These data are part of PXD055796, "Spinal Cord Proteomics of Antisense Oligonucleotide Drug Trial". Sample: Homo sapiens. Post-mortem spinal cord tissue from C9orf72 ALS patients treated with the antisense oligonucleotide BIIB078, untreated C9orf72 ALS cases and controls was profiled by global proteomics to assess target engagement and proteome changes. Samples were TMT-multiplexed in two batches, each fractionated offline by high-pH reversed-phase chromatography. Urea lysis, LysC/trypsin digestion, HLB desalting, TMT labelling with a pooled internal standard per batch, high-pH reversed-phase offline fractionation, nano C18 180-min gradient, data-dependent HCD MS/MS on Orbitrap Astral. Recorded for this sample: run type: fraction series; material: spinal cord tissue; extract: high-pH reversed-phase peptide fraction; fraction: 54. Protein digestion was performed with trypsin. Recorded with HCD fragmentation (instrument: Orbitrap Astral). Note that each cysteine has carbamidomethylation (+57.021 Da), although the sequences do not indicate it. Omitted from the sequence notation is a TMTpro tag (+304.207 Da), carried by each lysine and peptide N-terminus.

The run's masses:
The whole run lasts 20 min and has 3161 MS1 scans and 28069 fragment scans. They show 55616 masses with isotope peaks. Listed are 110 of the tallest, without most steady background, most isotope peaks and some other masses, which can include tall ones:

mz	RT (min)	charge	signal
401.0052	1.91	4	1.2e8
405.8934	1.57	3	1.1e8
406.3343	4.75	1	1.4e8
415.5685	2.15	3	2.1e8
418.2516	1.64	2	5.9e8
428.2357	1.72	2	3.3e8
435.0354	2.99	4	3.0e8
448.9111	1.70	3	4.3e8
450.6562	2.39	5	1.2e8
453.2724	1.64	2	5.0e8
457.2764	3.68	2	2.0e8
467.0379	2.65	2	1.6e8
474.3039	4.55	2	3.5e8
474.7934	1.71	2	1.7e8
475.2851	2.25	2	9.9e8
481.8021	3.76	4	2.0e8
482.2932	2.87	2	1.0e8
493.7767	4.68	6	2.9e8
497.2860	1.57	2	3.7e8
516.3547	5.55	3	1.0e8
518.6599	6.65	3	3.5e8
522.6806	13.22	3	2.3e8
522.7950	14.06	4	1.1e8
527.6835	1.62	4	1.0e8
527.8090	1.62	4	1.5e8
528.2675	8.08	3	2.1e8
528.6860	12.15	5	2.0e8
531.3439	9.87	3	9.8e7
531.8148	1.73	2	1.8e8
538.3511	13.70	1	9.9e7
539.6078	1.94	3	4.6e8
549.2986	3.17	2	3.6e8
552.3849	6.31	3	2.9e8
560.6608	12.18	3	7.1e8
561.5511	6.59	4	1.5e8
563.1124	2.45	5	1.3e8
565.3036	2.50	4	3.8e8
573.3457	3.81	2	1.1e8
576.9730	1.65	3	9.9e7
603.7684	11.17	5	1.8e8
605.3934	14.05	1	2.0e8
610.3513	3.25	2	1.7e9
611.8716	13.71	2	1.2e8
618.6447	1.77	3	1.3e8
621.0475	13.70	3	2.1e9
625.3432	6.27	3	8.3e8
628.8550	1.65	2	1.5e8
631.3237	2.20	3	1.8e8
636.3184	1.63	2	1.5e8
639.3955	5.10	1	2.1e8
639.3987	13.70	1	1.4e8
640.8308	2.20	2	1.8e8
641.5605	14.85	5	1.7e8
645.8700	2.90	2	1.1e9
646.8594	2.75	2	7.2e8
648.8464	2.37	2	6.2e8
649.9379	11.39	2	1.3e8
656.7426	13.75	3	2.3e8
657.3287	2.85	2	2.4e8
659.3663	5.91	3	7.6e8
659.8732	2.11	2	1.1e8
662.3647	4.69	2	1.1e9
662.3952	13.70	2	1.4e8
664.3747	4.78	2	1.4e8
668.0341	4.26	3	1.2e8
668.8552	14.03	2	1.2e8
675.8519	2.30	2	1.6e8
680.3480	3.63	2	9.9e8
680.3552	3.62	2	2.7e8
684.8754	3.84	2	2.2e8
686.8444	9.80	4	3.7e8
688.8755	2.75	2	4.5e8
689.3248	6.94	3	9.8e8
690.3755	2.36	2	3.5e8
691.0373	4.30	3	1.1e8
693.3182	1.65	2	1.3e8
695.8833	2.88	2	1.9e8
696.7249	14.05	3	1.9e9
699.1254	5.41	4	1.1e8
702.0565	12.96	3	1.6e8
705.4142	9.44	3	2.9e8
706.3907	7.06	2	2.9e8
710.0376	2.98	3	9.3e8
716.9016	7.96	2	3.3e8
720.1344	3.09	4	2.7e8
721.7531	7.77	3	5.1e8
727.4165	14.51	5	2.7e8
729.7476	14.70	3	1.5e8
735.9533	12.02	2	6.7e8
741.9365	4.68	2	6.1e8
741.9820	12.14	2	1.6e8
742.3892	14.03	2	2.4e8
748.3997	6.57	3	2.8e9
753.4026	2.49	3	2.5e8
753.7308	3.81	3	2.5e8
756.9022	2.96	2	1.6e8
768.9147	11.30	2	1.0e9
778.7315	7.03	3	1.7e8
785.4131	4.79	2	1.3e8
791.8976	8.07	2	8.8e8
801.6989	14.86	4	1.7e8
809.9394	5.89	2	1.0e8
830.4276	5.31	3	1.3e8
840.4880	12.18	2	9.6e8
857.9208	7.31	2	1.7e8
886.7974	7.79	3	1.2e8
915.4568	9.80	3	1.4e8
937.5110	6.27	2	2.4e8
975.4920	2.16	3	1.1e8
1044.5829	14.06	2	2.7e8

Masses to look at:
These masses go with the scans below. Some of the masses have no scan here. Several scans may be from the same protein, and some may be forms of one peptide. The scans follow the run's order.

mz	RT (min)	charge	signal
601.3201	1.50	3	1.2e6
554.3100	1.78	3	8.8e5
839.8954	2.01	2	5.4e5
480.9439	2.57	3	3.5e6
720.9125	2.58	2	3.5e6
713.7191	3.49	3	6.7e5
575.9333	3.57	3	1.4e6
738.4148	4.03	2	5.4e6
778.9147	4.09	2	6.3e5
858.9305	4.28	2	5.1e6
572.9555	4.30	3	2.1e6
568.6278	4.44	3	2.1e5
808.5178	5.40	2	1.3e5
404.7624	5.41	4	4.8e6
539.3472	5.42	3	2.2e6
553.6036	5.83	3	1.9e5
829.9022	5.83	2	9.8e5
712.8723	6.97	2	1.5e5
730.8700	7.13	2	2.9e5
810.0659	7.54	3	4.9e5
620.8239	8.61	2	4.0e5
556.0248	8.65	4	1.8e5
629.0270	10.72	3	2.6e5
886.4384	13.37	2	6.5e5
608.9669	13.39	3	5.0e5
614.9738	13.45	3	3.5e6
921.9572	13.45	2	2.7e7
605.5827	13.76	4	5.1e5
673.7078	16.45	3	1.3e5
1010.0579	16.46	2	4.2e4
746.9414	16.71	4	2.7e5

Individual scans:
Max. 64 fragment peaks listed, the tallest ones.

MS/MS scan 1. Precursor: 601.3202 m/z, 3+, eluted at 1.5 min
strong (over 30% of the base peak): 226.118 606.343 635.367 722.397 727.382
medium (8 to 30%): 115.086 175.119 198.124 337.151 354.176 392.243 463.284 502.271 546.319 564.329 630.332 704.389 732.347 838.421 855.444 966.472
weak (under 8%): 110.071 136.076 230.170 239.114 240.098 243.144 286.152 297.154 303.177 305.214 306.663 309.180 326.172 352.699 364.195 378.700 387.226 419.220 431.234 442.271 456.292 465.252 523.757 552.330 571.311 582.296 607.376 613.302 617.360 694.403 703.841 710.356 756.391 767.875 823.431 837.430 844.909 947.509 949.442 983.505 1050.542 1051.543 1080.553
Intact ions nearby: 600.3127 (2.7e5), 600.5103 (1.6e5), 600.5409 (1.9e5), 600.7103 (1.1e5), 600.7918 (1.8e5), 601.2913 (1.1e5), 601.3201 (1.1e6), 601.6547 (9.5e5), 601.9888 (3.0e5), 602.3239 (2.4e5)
Peak identities: 175.12 -> y(1) +R; 303.18 -> y(2) +Q; 431.23 -> y(3) +Q; 502.27 -> y(4) +A; 630.33 -> y(5) +Q; 727.38 -> y(6) +P; 364.20 -> y(6)^2; 855.44 -> y(7) +Q; 983.51 -> y(8) +Q; 1080.55 -> y(9) +P; 392.24 -> b(1) +S; 463.28 -> b(2) +A; 564.33 -> b(3) +T; 635.37 -> b(4) +A; 722.40 -> b(5) +S; 947.51 -> b(7) +PQ; 286.15 -> y(2)-NH3; 613.30 -> y(5)-NH3; 710.36 -> y(6)-NH3; 838.42 -> y(7)-NH3; 966.47 -> y(8)-NH3; 546.32 -> b(3)-H2O; 617.36 -> b(4)-H2O; 704.39 -> b(5)-H2O; 607.38 -> a(4); 694.40 -> a(5); 198.12 -> internal PQ-CO; 226.12 -> internal PQ; 297.15 -> internal PQA; 354.18 -> internal PQQ; 305.21 -> whole tag
What it could be:
#1 SATASPQQPQAQQR, probability 99%

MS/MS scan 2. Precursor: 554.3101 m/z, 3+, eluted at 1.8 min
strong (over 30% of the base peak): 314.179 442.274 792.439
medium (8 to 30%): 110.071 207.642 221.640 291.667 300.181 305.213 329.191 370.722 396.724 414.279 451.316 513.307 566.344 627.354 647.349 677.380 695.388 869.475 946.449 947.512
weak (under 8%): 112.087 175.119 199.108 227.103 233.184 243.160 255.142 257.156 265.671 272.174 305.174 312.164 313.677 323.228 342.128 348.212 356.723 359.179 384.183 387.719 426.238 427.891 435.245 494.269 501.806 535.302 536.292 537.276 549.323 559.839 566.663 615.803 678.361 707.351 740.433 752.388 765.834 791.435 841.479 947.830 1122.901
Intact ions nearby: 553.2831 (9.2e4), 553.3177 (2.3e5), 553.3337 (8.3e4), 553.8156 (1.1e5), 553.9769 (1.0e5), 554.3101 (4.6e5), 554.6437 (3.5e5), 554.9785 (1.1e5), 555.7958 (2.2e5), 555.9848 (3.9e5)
Peak identities: 451.32 -> y(1) +K; 566.34 -> y(2) +D; 695.39 -> y(3) +E; 792.44 -> y(4) +P; 396.72 -> y(4)^2; 442.27 -> b(1) +H; 221.64 -> b(1)^2; 513.31 -> b(2) +A; 257.16 -> b(2)^2; 627.35 -> b(3) +N; 314.18 -> b(3)^2; 740.43 -> b(4) +L; 370.72 -> b(4)^2; 869.48 -> b(5) +E; 435.25 -> b(5)^2; 549.32 -> y(2)-NH3; 677.38 -> y(3)-H2O; 678.36 -> y(3)-NH3; 387.72 -> y(4)-H2O^2; 305.17 -> b(3)-H2O^2; 426.24 -> b(5)-H2O^2; 414.28 -> a(1); 841.48 -> a(5); 199.11 -> internal EP-CO; 227.10 -> internal EP; 342.13 -> internal PED; 110.07 -> imm(H); 305.21 -> whole tag
What it could be:
#1 HANLEPEDK, probability 99%

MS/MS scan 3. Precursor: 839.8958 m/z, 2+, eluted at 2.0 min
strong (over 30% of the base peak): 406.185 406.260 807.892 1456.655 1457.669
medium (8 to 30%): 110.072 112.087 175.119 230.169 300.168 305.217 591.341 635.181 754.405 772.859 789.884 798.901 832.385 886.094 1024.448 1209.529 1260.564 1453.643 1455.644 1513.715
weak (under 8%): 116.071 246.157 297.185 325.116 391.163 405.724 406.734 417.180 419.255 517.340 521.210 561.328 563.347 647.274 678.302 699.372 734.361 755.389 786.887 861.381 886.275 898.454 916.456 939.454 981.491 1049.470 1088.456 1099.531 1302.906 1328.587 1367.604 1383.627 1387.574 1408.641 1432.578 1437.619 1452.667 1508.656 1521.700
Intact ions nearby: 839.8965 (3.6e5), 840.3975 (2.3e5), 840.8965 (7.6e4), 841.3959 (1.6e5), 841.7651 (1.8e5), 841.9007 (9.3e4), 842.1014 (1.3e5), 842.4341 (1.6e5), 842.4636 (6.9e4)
Peak identities: 175.12 -> y(1) +R; 246.16 -> y(2) +A; 406.19 -> y(3) +C; 521.21 -> y(4) +D; 391.16 -> y(6)^2 +M[+15.9949]L; 1088.46 -> y(9) +YSG; 406.26 -> b(1) +T; 591.34 -> b(3) +GQ; 754.41 -> b(4) +Y; 898.45 -> b(6) +SG; 861.38 -> y(8)-CH4SO; 1024.45 -> y(9)-CH4SO; 1209.53 -> y(11)-CH4SO; 981.49 -> b(7)-CH4SO; 563.35 -> a(3); 807.89 -> p-CH4SO^2; 112.09 -> imm(R-NH3)
What it could be:
#1 TGQYSGM[+15.9949]LDCAR, probability 99%

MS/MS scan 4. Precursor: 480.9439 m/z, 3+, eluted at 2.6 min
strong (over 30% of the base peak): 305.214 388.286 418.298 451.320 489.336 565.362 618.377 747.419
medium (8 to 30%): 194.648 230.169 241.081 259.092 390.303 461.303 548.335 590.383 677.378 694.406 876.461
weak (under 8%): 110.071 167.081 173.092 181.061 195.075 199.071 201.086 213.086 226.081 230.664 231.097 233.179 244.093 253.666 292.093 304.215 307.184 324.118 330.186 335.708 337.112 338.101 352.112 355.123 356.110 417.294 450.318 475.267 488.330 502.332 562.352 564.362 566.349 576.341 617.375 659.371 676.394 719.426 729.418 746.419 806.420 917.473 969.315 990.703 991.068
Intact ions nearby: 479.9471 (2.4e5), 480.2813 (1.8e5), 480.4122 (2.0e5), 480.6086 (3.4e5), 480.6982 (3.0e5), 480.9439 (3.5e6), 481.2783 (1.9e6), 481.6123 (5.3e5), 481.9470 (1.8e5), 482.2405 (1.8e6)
Peak identities: 451.32 -> y(1) +K; 565.36 -> y(2) +N; 694.41 -> y(3) +E; 418.30 -> b(1) +L; 489.34 -> b(2) +A; 618.38 -> b(3) +E; 747.42 -> b(4) +E; 876.46 -> b(5) +E; 548.34 -> y(2)-NH3; 676.39 -> y(3)-H2O; 677.38 -> y(3)-NH3; 806.42 -> y(4)-NH3; 390.30 -> a(1); 590.38 -> a(3); 719.43 -> a(4); 475.27 -> p-NH3^3; 173.09 -> internal AE-CO; 201.09 -> internal AE; 226.08 -> internal EN-H2O; 231.10 -> internal EE-CO; 241.08 -> internal EE-H2O; 244.09 -> internal EN; 259.09 -> internal EE; 305.21 -> whole tag
What it could be:
#1 LAEEENK, probability 99%

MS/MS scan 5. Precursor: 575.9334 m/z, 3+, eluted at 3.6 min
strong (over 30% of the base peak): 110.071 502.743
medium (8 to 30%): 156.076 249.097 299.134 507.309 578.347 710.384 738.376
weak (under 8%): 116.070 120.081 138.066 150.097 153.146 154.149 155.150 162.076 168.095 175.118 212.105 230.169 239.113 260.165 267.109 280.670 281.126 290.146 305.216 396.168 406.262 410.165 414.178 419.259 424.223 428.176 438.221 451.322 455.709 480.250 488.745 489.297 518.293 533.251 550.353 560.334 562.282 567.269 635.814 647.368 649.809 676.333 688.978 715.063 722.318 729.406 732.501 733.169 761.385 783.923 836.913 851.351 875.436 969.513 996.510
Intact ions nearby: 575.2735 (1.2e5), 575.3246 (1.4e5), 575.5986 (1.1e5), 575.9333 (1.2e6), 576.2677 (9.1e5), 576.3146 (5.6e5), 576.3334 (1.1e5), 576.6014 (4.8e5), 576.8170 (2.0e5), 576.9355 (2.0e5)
Peak identities: 175.12 -> y(1) +R; 290.15 -> y(2) +D; 406.26 -> b(1) +T; 560.33 -> b(3) +PG; 305.22 -> whole tag
What it could be:
#1 TPGAGESSEDNSDR, probability 90%

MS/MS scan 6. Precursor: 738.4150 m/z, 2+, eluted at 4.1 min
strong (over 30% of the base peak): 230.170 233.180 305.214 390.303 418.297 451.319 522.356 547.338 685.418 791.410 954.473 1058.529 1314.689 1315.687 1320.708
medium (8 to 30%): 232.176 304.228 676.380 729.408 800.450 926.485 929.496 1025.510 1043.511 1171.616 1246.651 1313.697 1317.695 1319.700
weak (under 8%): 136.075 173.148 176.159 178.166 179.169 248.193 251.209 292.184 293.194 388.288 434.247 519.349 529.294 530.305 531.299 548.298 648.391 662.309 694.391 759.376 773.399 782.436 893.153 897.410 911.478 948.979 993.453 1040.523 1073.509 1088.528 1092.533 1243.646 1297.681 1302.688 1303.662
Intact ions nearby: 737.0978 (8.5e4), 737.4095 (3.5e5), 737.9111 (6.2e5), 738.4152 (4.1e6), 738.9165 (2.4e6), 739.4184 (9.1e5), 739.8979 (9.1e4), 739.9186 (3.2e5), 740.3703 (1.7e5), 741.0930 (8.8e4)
Peak identities: 451.32 -> y(1) +K; 522.36 -> y(2) +A; 685.42 -> y(3) +Y; 800.45 -> y(4) +D; 929.50 -> y(5) +E; 1058.53 -> y(6) +E; 418.30 -> b(1) +I; 547.34 -> b(2) +E; 676.38 -> b(3) +E; 791.41 -> b(4) +D; 954.47 -> b(5) +Y; 1025.51 -> b(6) +A; 782.44 -> y(4)-H2O; 911.48 -> y(5)-H2O; 1040.52 -> y(6)-H2O; 773.40 -> b(4)-H2O; 390.30 -> a(1); 519.35 -> a(2); 648.39 -> a(3); 729.41 -> p-H2O^2; 136.08 -> imm(Y); 305.21 -> whole tag
What it could be:
#1 IEEDYAK, probability 99%

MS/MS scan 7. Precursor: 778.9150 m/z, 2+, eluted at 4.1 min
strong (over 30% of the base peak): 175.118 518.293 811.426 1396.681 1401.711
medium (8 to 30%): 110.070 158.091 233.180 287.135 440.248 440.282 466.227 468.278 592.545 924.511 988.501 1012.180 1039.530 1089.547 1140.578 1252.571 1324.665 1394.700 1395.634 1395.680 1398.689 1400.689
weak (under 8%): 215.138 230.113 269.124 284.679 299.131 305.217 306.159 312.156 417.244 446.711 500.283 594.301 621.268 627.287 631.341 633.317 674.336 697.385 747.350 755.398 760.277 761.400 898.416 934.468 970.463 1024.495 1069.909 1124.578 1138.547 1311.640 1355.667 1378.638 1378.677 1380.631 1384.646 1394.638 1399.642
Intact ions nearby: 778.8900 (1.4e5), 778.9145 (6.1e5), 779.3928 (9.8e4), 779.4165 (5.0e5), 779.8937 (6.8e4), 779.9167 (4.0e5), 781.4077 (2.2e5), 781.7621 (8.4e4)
Peak identities: 175.12 -> y(1) +R; 417.24 -> y(3) +LE; 518.29 -> y(4) +T; 633.32 -> y(5) +D; 988.50 -> y(8) +QNI; 1089.55 -> y(9) +T; 468.28 -> b(1) +Y; 697.39 -> b(3) +TQ; 811.43 -> b(4) +N; 924.51 -> b(5) +I; 1039.53 -> b(6) +D; 1140.58 -> b(7) +T; 158.09 -> y(1)-NH3; 287.14 -> y(2)-NH3; 500.28 -> y(4)-H2O; 440.28 -> a(1)
What it could be:
#1 YTQNIDTLER, probability 99%

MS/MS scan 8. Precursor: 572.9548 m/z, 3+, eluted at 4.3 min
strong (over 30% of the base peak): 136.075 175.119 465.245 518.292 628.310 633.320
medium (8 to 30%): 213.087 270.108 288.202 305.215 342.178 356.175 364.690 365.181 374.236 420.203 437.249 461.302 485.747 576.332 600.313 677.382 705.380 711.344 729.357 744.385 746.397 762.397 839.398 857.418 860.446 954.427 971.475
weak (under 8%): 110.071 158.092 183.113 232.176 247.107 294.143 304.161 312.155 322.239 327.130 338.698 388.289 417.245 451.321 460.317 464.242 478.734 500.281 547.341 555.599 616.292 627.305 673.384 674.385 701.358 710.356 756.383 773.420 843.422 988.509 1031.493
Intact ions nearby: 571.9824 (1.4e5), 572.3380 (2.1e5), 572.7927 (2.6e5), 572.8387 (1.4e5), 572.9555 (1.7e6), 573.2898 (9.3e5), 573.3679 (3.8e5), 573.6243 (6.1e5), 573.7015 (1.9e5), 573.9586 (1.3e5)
Against scan 7, this peptide measures about 160.03 Da heavier. Shared peaks include that scan's y(1), y(3), y(4), y(5) and y(8). Moved by the same mass: that scan's b(1) to 628.31 (b(2) here), b(3) to 857.42 (b(4) here).
Peak identities: 175.12 -> y(1) +R; 304.16 -> y(2) +E; 417.25 -> y(3) +L; 518.29 -> y(4) +T; 633.32 -> y(5) +D; 746.40 -> y(6) +I; 860.45 -> y(7) +N; 988.51 -> y(8) +Q; 465.25 -> b(1) +C; 628.31 -> b(2) +Y; 729.36 -> b(3) +T; 857.42 -> b(4) +Q; 158.09 -> y(1)-NH3; 500.28 -> y(4)-H2O; 616.29 -> y(5)-NH3; 843.42 -> y(7)-NH3; 485.75 -> y(8)-H2O^2; 711.34 -> b(3)-H2O; 839.40 -> b(4)-H2O; 954.43 -> b(5)-NH3; 437.25 -> a(1); 600.31 -> a(2); 701.36 -> a(3); 136.08 -> imm(Y); 305.22 -> whole tag
What it could be:
#1 CYTQNIDTLER, probability 99%

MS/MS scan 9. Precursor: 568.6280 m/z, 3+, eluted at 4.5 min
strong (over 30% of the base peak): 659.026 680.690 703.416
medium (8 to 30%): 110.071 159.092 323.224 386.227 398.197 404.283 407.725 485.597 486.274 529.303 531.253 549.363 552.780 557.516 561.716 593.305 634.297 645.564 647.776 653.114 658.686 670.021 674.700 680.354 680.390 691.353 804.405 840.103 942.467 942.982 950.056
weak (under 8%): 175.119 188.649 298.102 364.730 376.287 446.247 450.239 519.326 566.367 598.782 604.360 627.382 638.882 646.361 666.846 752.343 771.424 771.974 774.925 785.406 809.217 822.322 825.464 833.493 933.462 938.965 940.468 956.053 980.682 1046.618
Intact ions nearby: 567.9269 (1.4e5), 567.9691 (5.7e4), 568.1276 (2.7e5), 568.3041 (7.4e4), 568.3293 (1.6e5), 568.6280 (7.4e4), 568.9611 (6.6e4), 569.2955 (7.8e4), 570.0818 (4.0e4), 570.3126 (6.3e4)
Peak identities: 175.12 -> y(1) +R; 634.30 -> y(5); 804.41 -> y(7) +GL; 933.46 -> y(8) +E; 529.30 -> b(2) +HS; 771.42 -> b(4) +LE; 386.23 -> b(4)^2; 593.31 -> b(8)^2; 110.07 -> imm(H)
What it could be:
#1 HSLEEGLDMVNR, probability 90%

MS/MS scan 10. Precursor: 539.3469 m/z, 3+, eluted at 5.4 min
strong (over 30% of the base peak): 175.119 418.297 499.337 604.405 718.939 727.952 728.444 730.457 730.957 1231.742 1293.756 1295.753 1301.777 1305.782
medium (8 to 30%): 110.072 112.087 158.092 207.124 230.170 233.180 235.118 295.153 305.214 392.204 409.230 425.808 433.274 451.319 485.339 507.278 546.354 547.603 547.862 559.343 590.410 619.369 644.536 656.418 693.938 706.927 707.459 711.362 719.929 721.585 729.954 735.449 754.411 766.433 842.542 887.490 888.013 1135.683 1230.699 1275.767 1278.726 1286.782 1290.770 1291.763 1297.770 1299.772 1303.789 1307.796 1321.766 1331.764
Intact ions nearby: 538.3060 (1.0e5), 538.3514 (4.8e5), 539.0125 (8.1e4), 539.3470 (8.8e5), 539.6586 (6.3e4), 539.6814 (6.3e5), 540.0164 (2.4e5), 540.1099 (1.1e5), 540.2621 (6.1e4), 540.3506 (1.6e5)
Peak identities: 175.12 -> y(1) +R; 409.23 -> y(3) +PH; 619.37 -> y(5) +PL; 766.43 -> y(6) +F; 418.30 -> b(1) +I; 425.81 -> b(2)^2 +K; 499.34 -> b(3)^2 +F; 547.86 -> b(4)^2 +P; 604.41 -> b(5)^2 +L; 158.09 -> y(1)-NH3; 295.15 -> y(2)-NH3; 392.20 -> y(3)-NH3; 110.07 -> imm(H); 112.09 -> imm(R-NH3); 305.21 -> whole tag
What it could be:
#1 IKFPLPHR, probability 99%

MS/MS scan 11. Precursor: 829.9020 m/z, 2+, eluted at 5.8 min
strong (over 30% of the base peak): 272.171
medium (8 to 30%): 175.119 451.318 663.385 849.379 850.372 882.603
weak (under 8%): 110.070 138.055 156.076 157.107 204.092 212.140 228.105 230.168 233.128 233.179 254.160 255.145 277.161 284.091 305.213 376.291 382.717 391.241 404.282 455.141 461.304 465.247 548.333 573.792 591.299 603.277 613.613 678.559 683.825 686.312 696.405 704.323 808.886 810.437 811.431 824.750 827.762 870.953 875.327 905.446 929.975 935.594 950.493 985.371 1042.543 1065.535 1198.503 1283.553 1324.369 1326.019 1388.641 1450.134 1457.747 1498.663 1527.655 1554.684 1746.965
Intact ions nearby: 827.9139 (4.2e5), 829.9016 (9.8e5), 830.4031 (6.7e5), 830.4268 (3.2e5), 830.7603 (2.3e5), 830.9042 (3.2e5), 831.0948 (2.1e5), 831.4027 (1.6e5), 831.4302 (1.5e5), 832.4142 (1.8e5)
Peak identities: 175.12 -> y(1) +R; 272.17 -> y(2) +P; 849.38 -> y(7); 1198.50 -> y(10) +SFD; 404.28 -> b(1) +V; 461.30 -> b(2) +G; 548.33 -> b(3) +S; 810.44 -> b(5) +FD; 157.11 -> y(1)-H2O; 254.16 -> y(2)-H2O; 255.15 -> y(2)-NH3; 376.29 -> a(1); 305.21 -> whole tag
What it could be:
#1 VGSFDPYSDDPR, probability 98%

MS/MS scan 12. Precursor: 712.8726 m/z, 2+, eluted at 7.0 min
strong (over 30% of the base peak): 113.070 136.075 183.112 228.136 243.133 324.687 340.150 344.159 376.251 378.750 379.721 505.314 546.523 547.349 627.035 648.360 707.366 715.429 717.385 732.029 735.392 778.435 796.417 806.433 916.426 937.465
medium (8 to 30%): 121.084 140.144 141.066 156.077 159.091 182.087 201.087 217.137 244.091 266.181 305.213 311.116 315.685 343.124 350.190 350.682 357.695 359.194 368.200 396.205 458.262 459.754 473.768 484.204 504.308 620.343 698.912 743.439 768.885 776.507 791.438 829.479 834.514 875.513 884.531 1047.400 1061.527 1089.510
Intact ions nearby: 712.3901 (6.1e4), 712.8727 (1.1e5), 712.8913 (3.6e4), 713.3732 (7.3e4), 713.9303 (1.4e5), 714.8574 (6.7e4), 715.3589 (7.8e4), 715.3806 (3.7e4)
Peak identities: 376.25 -> b(1) +A; 648.36 -> b(4) +NTG; 735.39 -> b(5) +S; 806.43 -> b(6) +A; 937.47 -> b(7) +M; 717.39 -> b(5)-H2O; 778.44 -> a(6); 305.21 -> whole tag
What it could be:
#1 ANTGSAMLEQV, probability 98%

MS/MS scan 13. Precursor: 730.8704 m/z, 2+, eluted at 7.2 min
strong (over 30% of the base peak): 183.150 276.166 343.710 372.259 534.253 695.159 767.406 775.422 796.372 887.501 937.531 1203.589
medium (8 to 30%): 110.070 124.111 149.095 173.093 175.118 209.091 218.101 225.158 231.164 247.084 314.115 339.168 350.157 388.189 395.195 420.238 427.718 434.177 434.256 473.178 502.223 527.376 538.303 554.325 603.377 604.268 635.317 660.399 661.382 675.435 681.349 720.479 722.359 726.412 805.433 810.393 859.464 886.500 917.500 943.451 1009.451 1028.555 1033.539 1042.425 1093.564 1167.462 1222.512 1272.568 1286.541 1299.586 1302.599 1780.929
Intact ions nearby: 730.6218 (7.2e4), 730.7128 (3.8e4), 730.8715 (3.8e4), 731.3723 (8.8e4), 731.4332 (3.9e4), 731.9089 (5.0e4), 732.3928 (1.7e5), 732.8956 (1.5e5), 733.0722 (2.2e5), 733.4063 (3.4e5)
Peak identities: 175.12 -> y(1) +R; 276.17 -> y(2) +T; 1009.45 -> y(8); 681.35 -> b(3) +FND; 796.37 -> b(4) +D; 943.45 -> b(5) +F; 722.36 -> p-NH3^2
What it could be:
#1 FNDDFIETR, probability 99%

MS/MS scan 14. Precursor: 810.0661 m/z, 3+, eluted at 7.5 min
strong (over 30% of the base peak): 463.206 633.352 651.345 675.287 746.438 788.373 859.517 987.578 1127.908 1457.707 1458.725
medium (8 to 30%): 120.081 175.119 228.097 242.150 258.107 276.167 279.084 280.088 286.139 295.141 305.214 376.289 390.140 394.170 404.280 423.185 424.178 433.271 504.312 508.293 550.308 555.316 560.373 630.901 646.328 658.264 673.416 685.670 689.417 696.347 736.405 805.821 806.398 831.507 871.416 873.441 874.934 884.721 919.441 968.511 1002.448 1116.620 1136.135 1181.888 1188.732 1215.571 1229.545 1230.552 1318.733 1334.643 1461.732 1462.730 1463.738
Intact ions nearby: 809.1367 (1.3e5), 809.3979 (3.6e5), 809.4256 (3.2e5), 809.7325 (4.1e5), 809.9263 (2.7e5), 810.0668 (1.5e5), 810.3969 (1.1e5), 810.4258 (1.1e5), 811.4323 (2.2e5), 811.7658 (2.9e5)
Peak identities: 175.12 -> y(1) +R; 463.21 -> y(3) +CQ; 675.29 -> y(5) +PD; 788.37 -> y(6) +I; 433.27 -> b(1) +Q; 504.31 -> b(2) +A; 633.35 -> b(3) +E; 746.44 -> b(4) +I; 859.52 -> b(5) +L; 987.58 -> b(6) +Q; 1116.62 -> b(7) +E; 658.26 -> y(5)-NH3; 1002.45 -> y(8)-CH4SO; 305.21 -> whole tag
What it could be:
#1 QAEILQESRM[+15.9949]MIPDCQR at M+3, probability 50%
#2 QAEILQESRMM[+15.9949]IPDCQR at M+3, probability 30%
#3 QAEILQ[+0.9840]ESRM[+15.9949]MIPDCQR at M+2, probability 5%

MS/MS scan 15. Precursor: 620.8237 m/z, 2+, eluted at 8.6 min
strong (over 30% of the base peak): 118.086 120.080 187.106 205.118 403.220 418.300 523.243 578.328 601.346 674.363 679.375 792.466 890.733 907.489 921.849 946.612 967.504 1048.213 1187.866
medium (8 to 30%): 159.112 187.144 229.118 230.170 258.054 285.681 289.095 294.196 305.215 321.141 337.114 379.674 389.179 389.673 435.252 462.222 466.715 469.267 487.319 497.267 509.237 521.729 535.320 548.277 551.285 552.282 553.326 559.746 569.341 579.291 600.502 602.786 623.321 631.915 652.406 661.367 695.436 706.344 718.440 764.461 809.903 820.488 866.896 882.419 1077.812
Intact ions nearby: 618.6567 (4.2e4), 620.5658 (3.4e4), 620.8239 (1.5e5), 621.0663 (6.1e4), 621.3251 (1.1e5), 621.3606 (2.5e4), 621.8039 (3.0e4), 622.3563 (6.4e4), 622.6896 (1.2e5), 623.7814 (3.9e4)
Peak identities: 118.09 -> y(1) +V; 205.12 -> y(2) +S; 418.30 -> b(1) +L; 578.33 -> b(2) +C; 679.38 -> b(3) +T; 792.47 -> b(4) +L; 907.49 -> b(5) +D; 187.11 -> y(2)-H2O; 661.37 -> b(3)-H2O; 764.46 -> a(4); 305.22 -> whole tag
What it could be:
#1 LCTLDESV, probability 99%

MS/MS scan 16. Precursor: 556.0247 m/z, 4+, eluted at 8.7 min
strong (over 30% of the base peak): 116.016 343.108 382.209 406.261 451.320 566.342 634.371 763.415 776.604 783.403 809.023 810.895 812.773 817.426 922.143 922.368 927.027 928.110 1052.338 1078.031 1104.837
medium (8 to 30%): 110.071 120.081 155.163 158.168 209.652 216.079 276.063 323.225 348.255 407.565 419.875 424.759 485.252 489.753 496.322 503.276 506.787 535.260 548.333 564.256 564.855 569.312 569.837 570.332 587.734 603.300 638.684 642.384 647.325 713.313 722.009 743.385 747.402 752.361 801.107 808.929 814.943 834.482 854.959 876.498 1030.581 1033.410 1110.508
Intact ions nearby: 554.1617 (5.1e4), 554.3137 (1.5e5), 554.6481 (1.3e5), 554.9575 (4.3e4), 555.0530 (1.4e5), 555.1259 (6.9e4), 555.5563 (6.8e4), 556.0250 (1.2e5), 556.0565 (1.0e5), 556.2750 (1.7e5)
Peak identities: 451.32 -> y(1) +K; 566.34 -> y(2) +D; 783.40 -> y(4) +GC; 406.26 -> b(1) +T; 634.37 -> b(3) +VE; 763.42 -> b(4) +E; 876.50 -> b(5) +I; 548.33 -> y(2)-H2O; 564.26 -> y(7)-H2O^2
What it could be:
#1 TVEEIEACMAGCDK, probability 99%

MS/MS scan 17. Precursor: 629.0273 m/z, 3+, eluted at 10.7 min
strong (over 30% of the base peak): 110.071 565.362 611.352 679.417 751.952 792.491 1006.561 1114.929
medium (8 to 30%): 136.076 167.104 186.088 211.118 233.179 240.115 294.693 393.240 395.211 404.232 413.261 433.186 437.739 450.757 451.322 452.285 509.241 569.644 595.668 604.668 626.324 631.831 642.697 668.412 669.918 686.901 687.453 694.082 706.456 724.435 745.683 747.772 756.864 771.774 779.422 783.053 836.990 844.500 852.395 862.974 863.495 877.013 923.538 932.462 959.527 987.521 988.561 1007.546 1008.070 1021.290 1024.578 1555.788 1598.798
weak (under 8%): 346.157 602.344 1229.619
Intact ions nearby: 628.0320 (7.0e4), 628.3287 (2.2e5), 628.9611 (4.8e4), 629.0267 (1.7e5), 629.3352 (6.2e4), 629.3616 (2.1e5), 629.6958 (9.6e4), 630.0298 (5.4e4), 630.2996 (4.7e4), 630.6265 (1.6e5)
Peak identities: 451.32 -> y(1) +K; 611.35 -> y(2) +C; 724.44 -> y(3) +I; 452.29 -> b(1) +F; 565.36 -> b(2) +I; 679.42 -> b(3) +N; 792.49 -> b(4) +L; 923.54 -> b(5) +M; 1024.58 -> b(6) +T; 1006.56 -> b(6)-H2O; 1007.55 -> b(6)-NH3; 110.07 -> imm(H)
What it could be:
#1 FINLMTHICK, probability 99%

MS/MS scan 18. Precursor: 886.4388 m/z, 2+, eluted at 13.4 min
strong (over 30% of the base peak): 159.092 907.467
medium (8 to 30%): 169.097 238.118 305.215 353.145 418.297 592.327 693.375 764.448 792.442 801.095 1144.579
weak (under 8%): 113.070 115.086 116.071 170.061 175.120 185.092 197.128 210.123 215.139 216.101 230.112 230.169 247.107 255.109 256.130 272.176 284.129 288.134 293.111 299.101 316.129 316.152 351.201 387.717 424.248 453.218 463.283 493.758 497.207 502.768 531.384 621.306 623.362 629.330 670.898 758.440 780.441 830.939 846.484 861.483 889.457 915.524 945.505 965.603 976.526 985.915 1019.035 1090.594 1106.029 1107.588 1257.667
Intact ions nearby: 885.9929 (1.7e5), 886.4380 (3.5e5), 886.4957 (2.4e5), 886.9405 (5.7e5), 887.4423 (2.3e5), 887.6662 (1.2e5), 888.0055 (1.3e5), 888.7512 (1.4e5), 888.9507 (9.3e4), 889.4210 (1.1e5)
Peak identities: 497.21 -> y(3) +WEY; 463.28 -> b(2) +SA; 592.33 -> b(3) +E; 693.38 -> b(4) +T; 792.44 -> b(5) +V; 907.47 -> b(6) +D; 293.11 -> y(2)-H2O; 889.46 -> b(6)-H2O; 1144.58 -> b(9)-H2O; 1257.67 -> b(10)-H2O; 764.45 -> a(5); 169.10 -> internal PA; 238.12 -> internal PAS-H2O; 256.13 -> internal PAS; 288.13 -> internal WE-CO; 316.13 -> internal WE; 316.15 -> internal TVD; 159.09 -> imm(W); 305.22 -> whole tag
What it could be:
#1 SAETVDPASLWEY, probability 99%

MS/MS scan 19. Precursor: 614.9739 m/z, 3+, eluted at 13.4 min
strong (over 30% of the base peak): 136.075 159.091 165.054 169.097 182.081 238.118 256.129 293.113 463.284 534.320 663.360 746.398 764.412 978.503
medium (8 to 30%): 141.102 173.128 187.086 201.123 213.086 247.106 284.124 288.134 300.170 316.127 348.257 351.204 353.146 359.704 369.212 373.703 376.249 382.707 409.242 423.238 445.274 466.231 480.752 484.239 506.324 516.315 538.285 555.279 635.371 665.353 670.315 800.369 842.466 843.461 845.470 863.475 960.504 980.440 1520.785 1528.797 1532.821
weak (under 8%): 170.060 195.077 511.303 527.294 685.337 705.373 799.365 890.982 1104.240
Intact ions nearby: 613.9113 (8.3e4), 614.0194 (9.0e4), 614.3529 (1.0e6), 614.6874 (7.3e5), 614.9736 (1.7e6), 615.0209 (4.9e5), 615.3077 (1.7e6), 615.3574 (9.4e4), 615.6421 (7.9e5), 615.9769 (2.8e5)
Relative to scan 18, the neutral mass is about 71.04 Da heavier. Moved by the same mass: scan 18's b(2) to 534.32 (b(3) here), b(3) to 663.36 (b(4) here), b(4) to 764.41 (b(5) here), b(5) to 863.48 (b(6) here), b(6) to 978.50 (b(7) here).
Peak identities: 182.08 -> y(1) +Y; 980.44 -> y(8); 376.25 -> b(1) +A; 463.28 -> b(2) +S; 534.32 -> b(3) +A; 663.36 -> b(4) +E; 764.41 -> b(5) +T; 863.48 -> b(6) +V; 978.50 -> b(7) +D; 293.11 -> y(2)-H2O; 445.27 -> b(2)-H2O; 516.32 -> b(3)-H2O; 746.40 -> b(5)-H2O; 845.47 -> b(6)-H2O; 960.50 -> b(7)-H2O; 348.26 -> a(1); 506.32 -> a(3); 635.37 -> a(4); 141.10 -> internal PA-CO; 169.10 -> internal PA; 173.13 -> internal TV-CO; 201.12 -> internal TV; 213.09 -> internal DP; 238.12 -> internal PAS-H2O; 256.13 -> internal PAS; 284.12 -> internal DPA; 288.13 -> internal WE-CO; 300.17 -> internal LW; 316.13 -> internal WE; 369.21 -> internal PASL; 136.08 -> imm(Y); 159.09 -> imm(W)
What it could be:
#1 ASAETVDPASLWEY, probability 99%

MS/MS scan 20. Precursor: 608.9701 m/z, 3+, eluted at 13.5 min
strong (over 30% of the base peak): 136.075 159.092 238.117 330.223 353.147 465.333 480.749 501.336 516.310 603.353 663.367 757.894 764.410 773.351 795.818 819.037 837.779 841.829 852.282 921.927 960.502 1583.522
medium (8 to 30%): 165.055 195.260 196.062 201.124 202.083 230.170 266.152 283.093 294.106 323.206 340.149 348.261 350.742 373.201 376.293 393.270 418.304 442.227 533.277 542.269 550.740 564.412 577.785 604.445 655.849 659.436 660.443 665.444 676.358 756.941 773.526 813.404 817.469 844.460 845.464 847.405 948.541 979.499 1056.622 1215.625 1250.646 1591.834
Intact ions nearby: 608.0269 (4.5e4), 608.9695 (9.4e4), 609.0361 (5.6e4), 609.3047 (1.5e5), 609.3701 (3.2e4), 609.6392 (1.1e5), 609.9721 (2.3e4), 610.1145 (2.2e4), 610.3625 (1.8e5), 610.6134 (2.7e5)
Peak identities: 663.37 -> b(4); 764.41 -> b(5) +T; 960.50 -> b(7) +VD[-18.0106]; 1215.63 -> b(10) +PAS; 847.41 -> y(7)-H2O; 516.31 -> b(3)-H2O; 845.46 -> b(6)-H2O; 348.26 -> a(1); 353.15 -> internal D[-18.0106]PAS; 136.08 -> imm(Y); 159.09 -> imm(W)
What it could be:
#1 ASAETVD[-18.0106]PASLWEY, probability 35%

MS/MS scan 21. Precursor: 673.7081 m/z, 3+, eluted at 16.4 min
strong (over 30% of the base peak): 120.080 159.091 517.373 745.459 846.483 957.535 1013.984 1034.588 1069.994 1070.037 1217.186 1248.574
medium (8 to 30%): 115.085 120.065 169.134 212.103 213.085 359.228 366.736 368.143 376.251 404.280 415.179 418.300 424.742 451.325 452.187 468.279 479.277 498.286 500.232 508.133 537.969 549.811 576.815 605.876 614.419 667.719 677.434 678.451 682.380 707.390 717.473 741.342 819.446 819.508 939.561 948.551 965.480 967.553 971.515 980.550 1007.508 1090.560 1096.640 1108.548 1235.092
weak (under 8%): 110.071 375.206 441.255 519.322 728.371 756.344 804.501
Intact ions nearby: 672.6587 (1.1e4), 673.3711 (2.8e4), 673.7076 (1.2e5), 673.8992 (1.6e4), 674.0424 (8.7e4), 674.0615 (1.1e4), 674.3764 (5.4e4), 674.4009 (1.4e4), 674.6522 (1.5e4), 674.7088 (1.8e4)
Peak identities: 451.33 -> y(1) +K; 957.54 -> y(5); 479.28 -> y(5)^2; 404.28 -> b(1) +V; 517.37 -> b(2) +L; 614.42 -> b(3) +P; 745.46 -> b(4) +M; 415.18 -> internal PMW; 120.08 -> imm(F); 159.09 -> imm(W)
What it could be:
#1 VLPMWMPDFFK, probability 98%

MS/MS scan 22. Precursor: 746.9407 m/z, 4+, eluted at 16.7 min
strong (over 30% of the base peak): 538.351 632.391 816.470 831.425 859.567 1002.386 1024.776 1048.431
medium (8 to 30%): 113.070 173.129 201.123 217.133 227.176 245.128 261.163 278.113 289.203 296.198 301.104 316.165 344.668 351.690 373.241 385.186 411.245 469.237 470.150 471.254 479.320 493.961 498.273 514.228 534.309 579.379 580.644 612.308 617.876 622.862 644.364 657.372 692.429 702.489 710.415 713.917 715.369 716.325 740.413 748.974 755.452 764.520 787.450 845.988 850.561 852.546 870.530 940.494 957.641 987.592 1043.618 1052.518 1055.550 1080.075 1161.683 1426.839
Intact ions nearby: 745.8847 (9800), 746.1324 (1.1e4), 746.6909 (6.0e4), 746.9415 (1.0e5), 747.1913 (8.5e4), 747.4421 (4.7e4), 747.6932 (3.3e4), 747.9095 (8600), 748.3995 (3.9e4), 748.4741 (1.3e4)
Peak identities: 538.35 -> y(2) +SK; 764.52 -> y(4) +LI; 632.39 -> b(3) +VDL; 957.64 -> b(6) +LLV; 1161.68 -> b(8) +M[+15.9949]G; 261.16 -> y(2)-NH3^2
What it could be:
#1 VDLLLVM[+15.9949]GTSLQVQPFASLISK at M+1, probability 55%

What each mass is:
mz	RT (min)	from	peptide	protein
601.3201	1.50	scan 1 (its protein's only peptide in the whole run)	SATASPQQPQAQQR	SORBS1 (or a close relative) (rests on one peptide)
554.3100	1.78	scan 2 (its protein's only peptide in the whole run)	HANLEPEDK	RECQL (rests on one peptide)
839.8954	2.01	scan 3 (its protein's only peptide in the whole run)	TGQYSGM[+15.9949]LDCAR	SLC25A25 (rests on one peptide)
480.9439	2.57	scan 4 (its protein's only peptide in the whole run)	LAEEENK	FKBP4 (rests on one peptide)
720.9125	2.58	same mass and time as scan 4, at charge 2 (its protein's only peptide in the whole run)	LAEEENK	FKBP4 (rests on one peptide)
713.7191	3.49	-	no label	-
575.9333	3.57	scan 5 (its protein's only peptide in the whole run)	TPGAGESSEDNSDR	SNX29 (rests on one peptide)
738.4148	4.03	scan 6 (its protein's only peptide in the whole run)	IEEDYAK	GAS7 (rests on one peptide)
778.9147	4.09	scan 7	YTQNIDTLER	SIRT2
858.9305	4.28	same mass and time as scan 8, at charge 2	CYTQNIDTLER	SIRT2
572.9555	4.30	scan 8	CYTQNIDTLER	SIRT2
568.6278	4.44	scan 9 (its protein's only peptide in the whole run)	HSLEEGLDMVNR	PABIR2 (rests on one peptide)
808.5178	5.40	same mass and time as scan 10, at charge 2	IKFPLPHR	RPL18A
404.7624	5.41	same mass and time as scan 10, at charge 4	IKFPLPHR	RPL18A
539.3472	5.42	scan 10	IKFPLPHR	RPL18A
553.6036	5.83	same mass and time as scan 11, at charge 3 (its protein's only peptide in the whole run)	VGSFDPYSDDPR	LLGL2 (rests on one peptide)
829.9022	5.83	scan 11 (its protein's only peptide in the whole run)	VGSFDPYSDDPR	LLGL2 (rests on one peptide)
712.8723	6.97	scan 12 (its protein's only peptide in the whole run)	ANTGSAMLEQV	SYN3 (rests on one peptide)
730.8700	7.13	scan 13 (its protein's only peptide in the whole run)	FNDDFIETR	SNX7 (rests on one peptide)
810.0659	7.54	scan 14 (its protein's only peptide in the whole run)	QAEILQESRM[+15.9949]MIPDCQR at M+3 (modification uncertain)	TBCA (rests on one peptide)
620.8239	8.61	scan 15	LCTLDESV	NIF3L1
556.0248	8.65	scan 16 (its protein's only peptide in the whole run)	TVEEIEACMAGCDK	PEPD (rests on one peptide)
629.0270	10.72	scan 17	FINLMTHICK	ATP6V1H
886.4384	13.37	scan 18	SAETVDPASLWEY	FSCN1
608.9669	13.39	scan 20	ASAETVD[-18.0106]PASLWEY (only a guess)	FSCN1, if the peptide is right
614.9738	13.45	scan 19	ASAETVDPASLWEY	FSCN1
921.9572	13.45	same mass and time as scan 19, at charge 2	ASAETVDPASLWEY	FSCN1
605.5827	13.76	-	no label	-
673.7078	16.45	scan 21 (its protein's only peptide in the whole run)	VLPMWMPDFFK	KATNAL1 (rests on one peptide)
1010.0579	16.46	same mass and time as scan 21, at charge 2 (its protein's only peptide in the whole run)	VLPMWMPDFFK	KATNAL1 (rests on one peptide)
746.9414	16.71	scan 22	VDLLLVM[+15.9949]GTSLQVQPFASLISK at M+1 (uncertain)	SIRT2, if the peptide is right

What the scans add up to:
- Scans 7 and 8: 2 peptides of NAD-dependent protein deacetylase sirtuin-2 (SIRT2, Q8IXJ6). These scans cover residues 164-174 of its 389 residues. Scan 22 may belong here too.
- Scans 18 and 19: 2 peptides of Fascin (FSCN1, Q16658). These scans cover residues 480-493 of its 493 residues. Scan 20 may belong here too.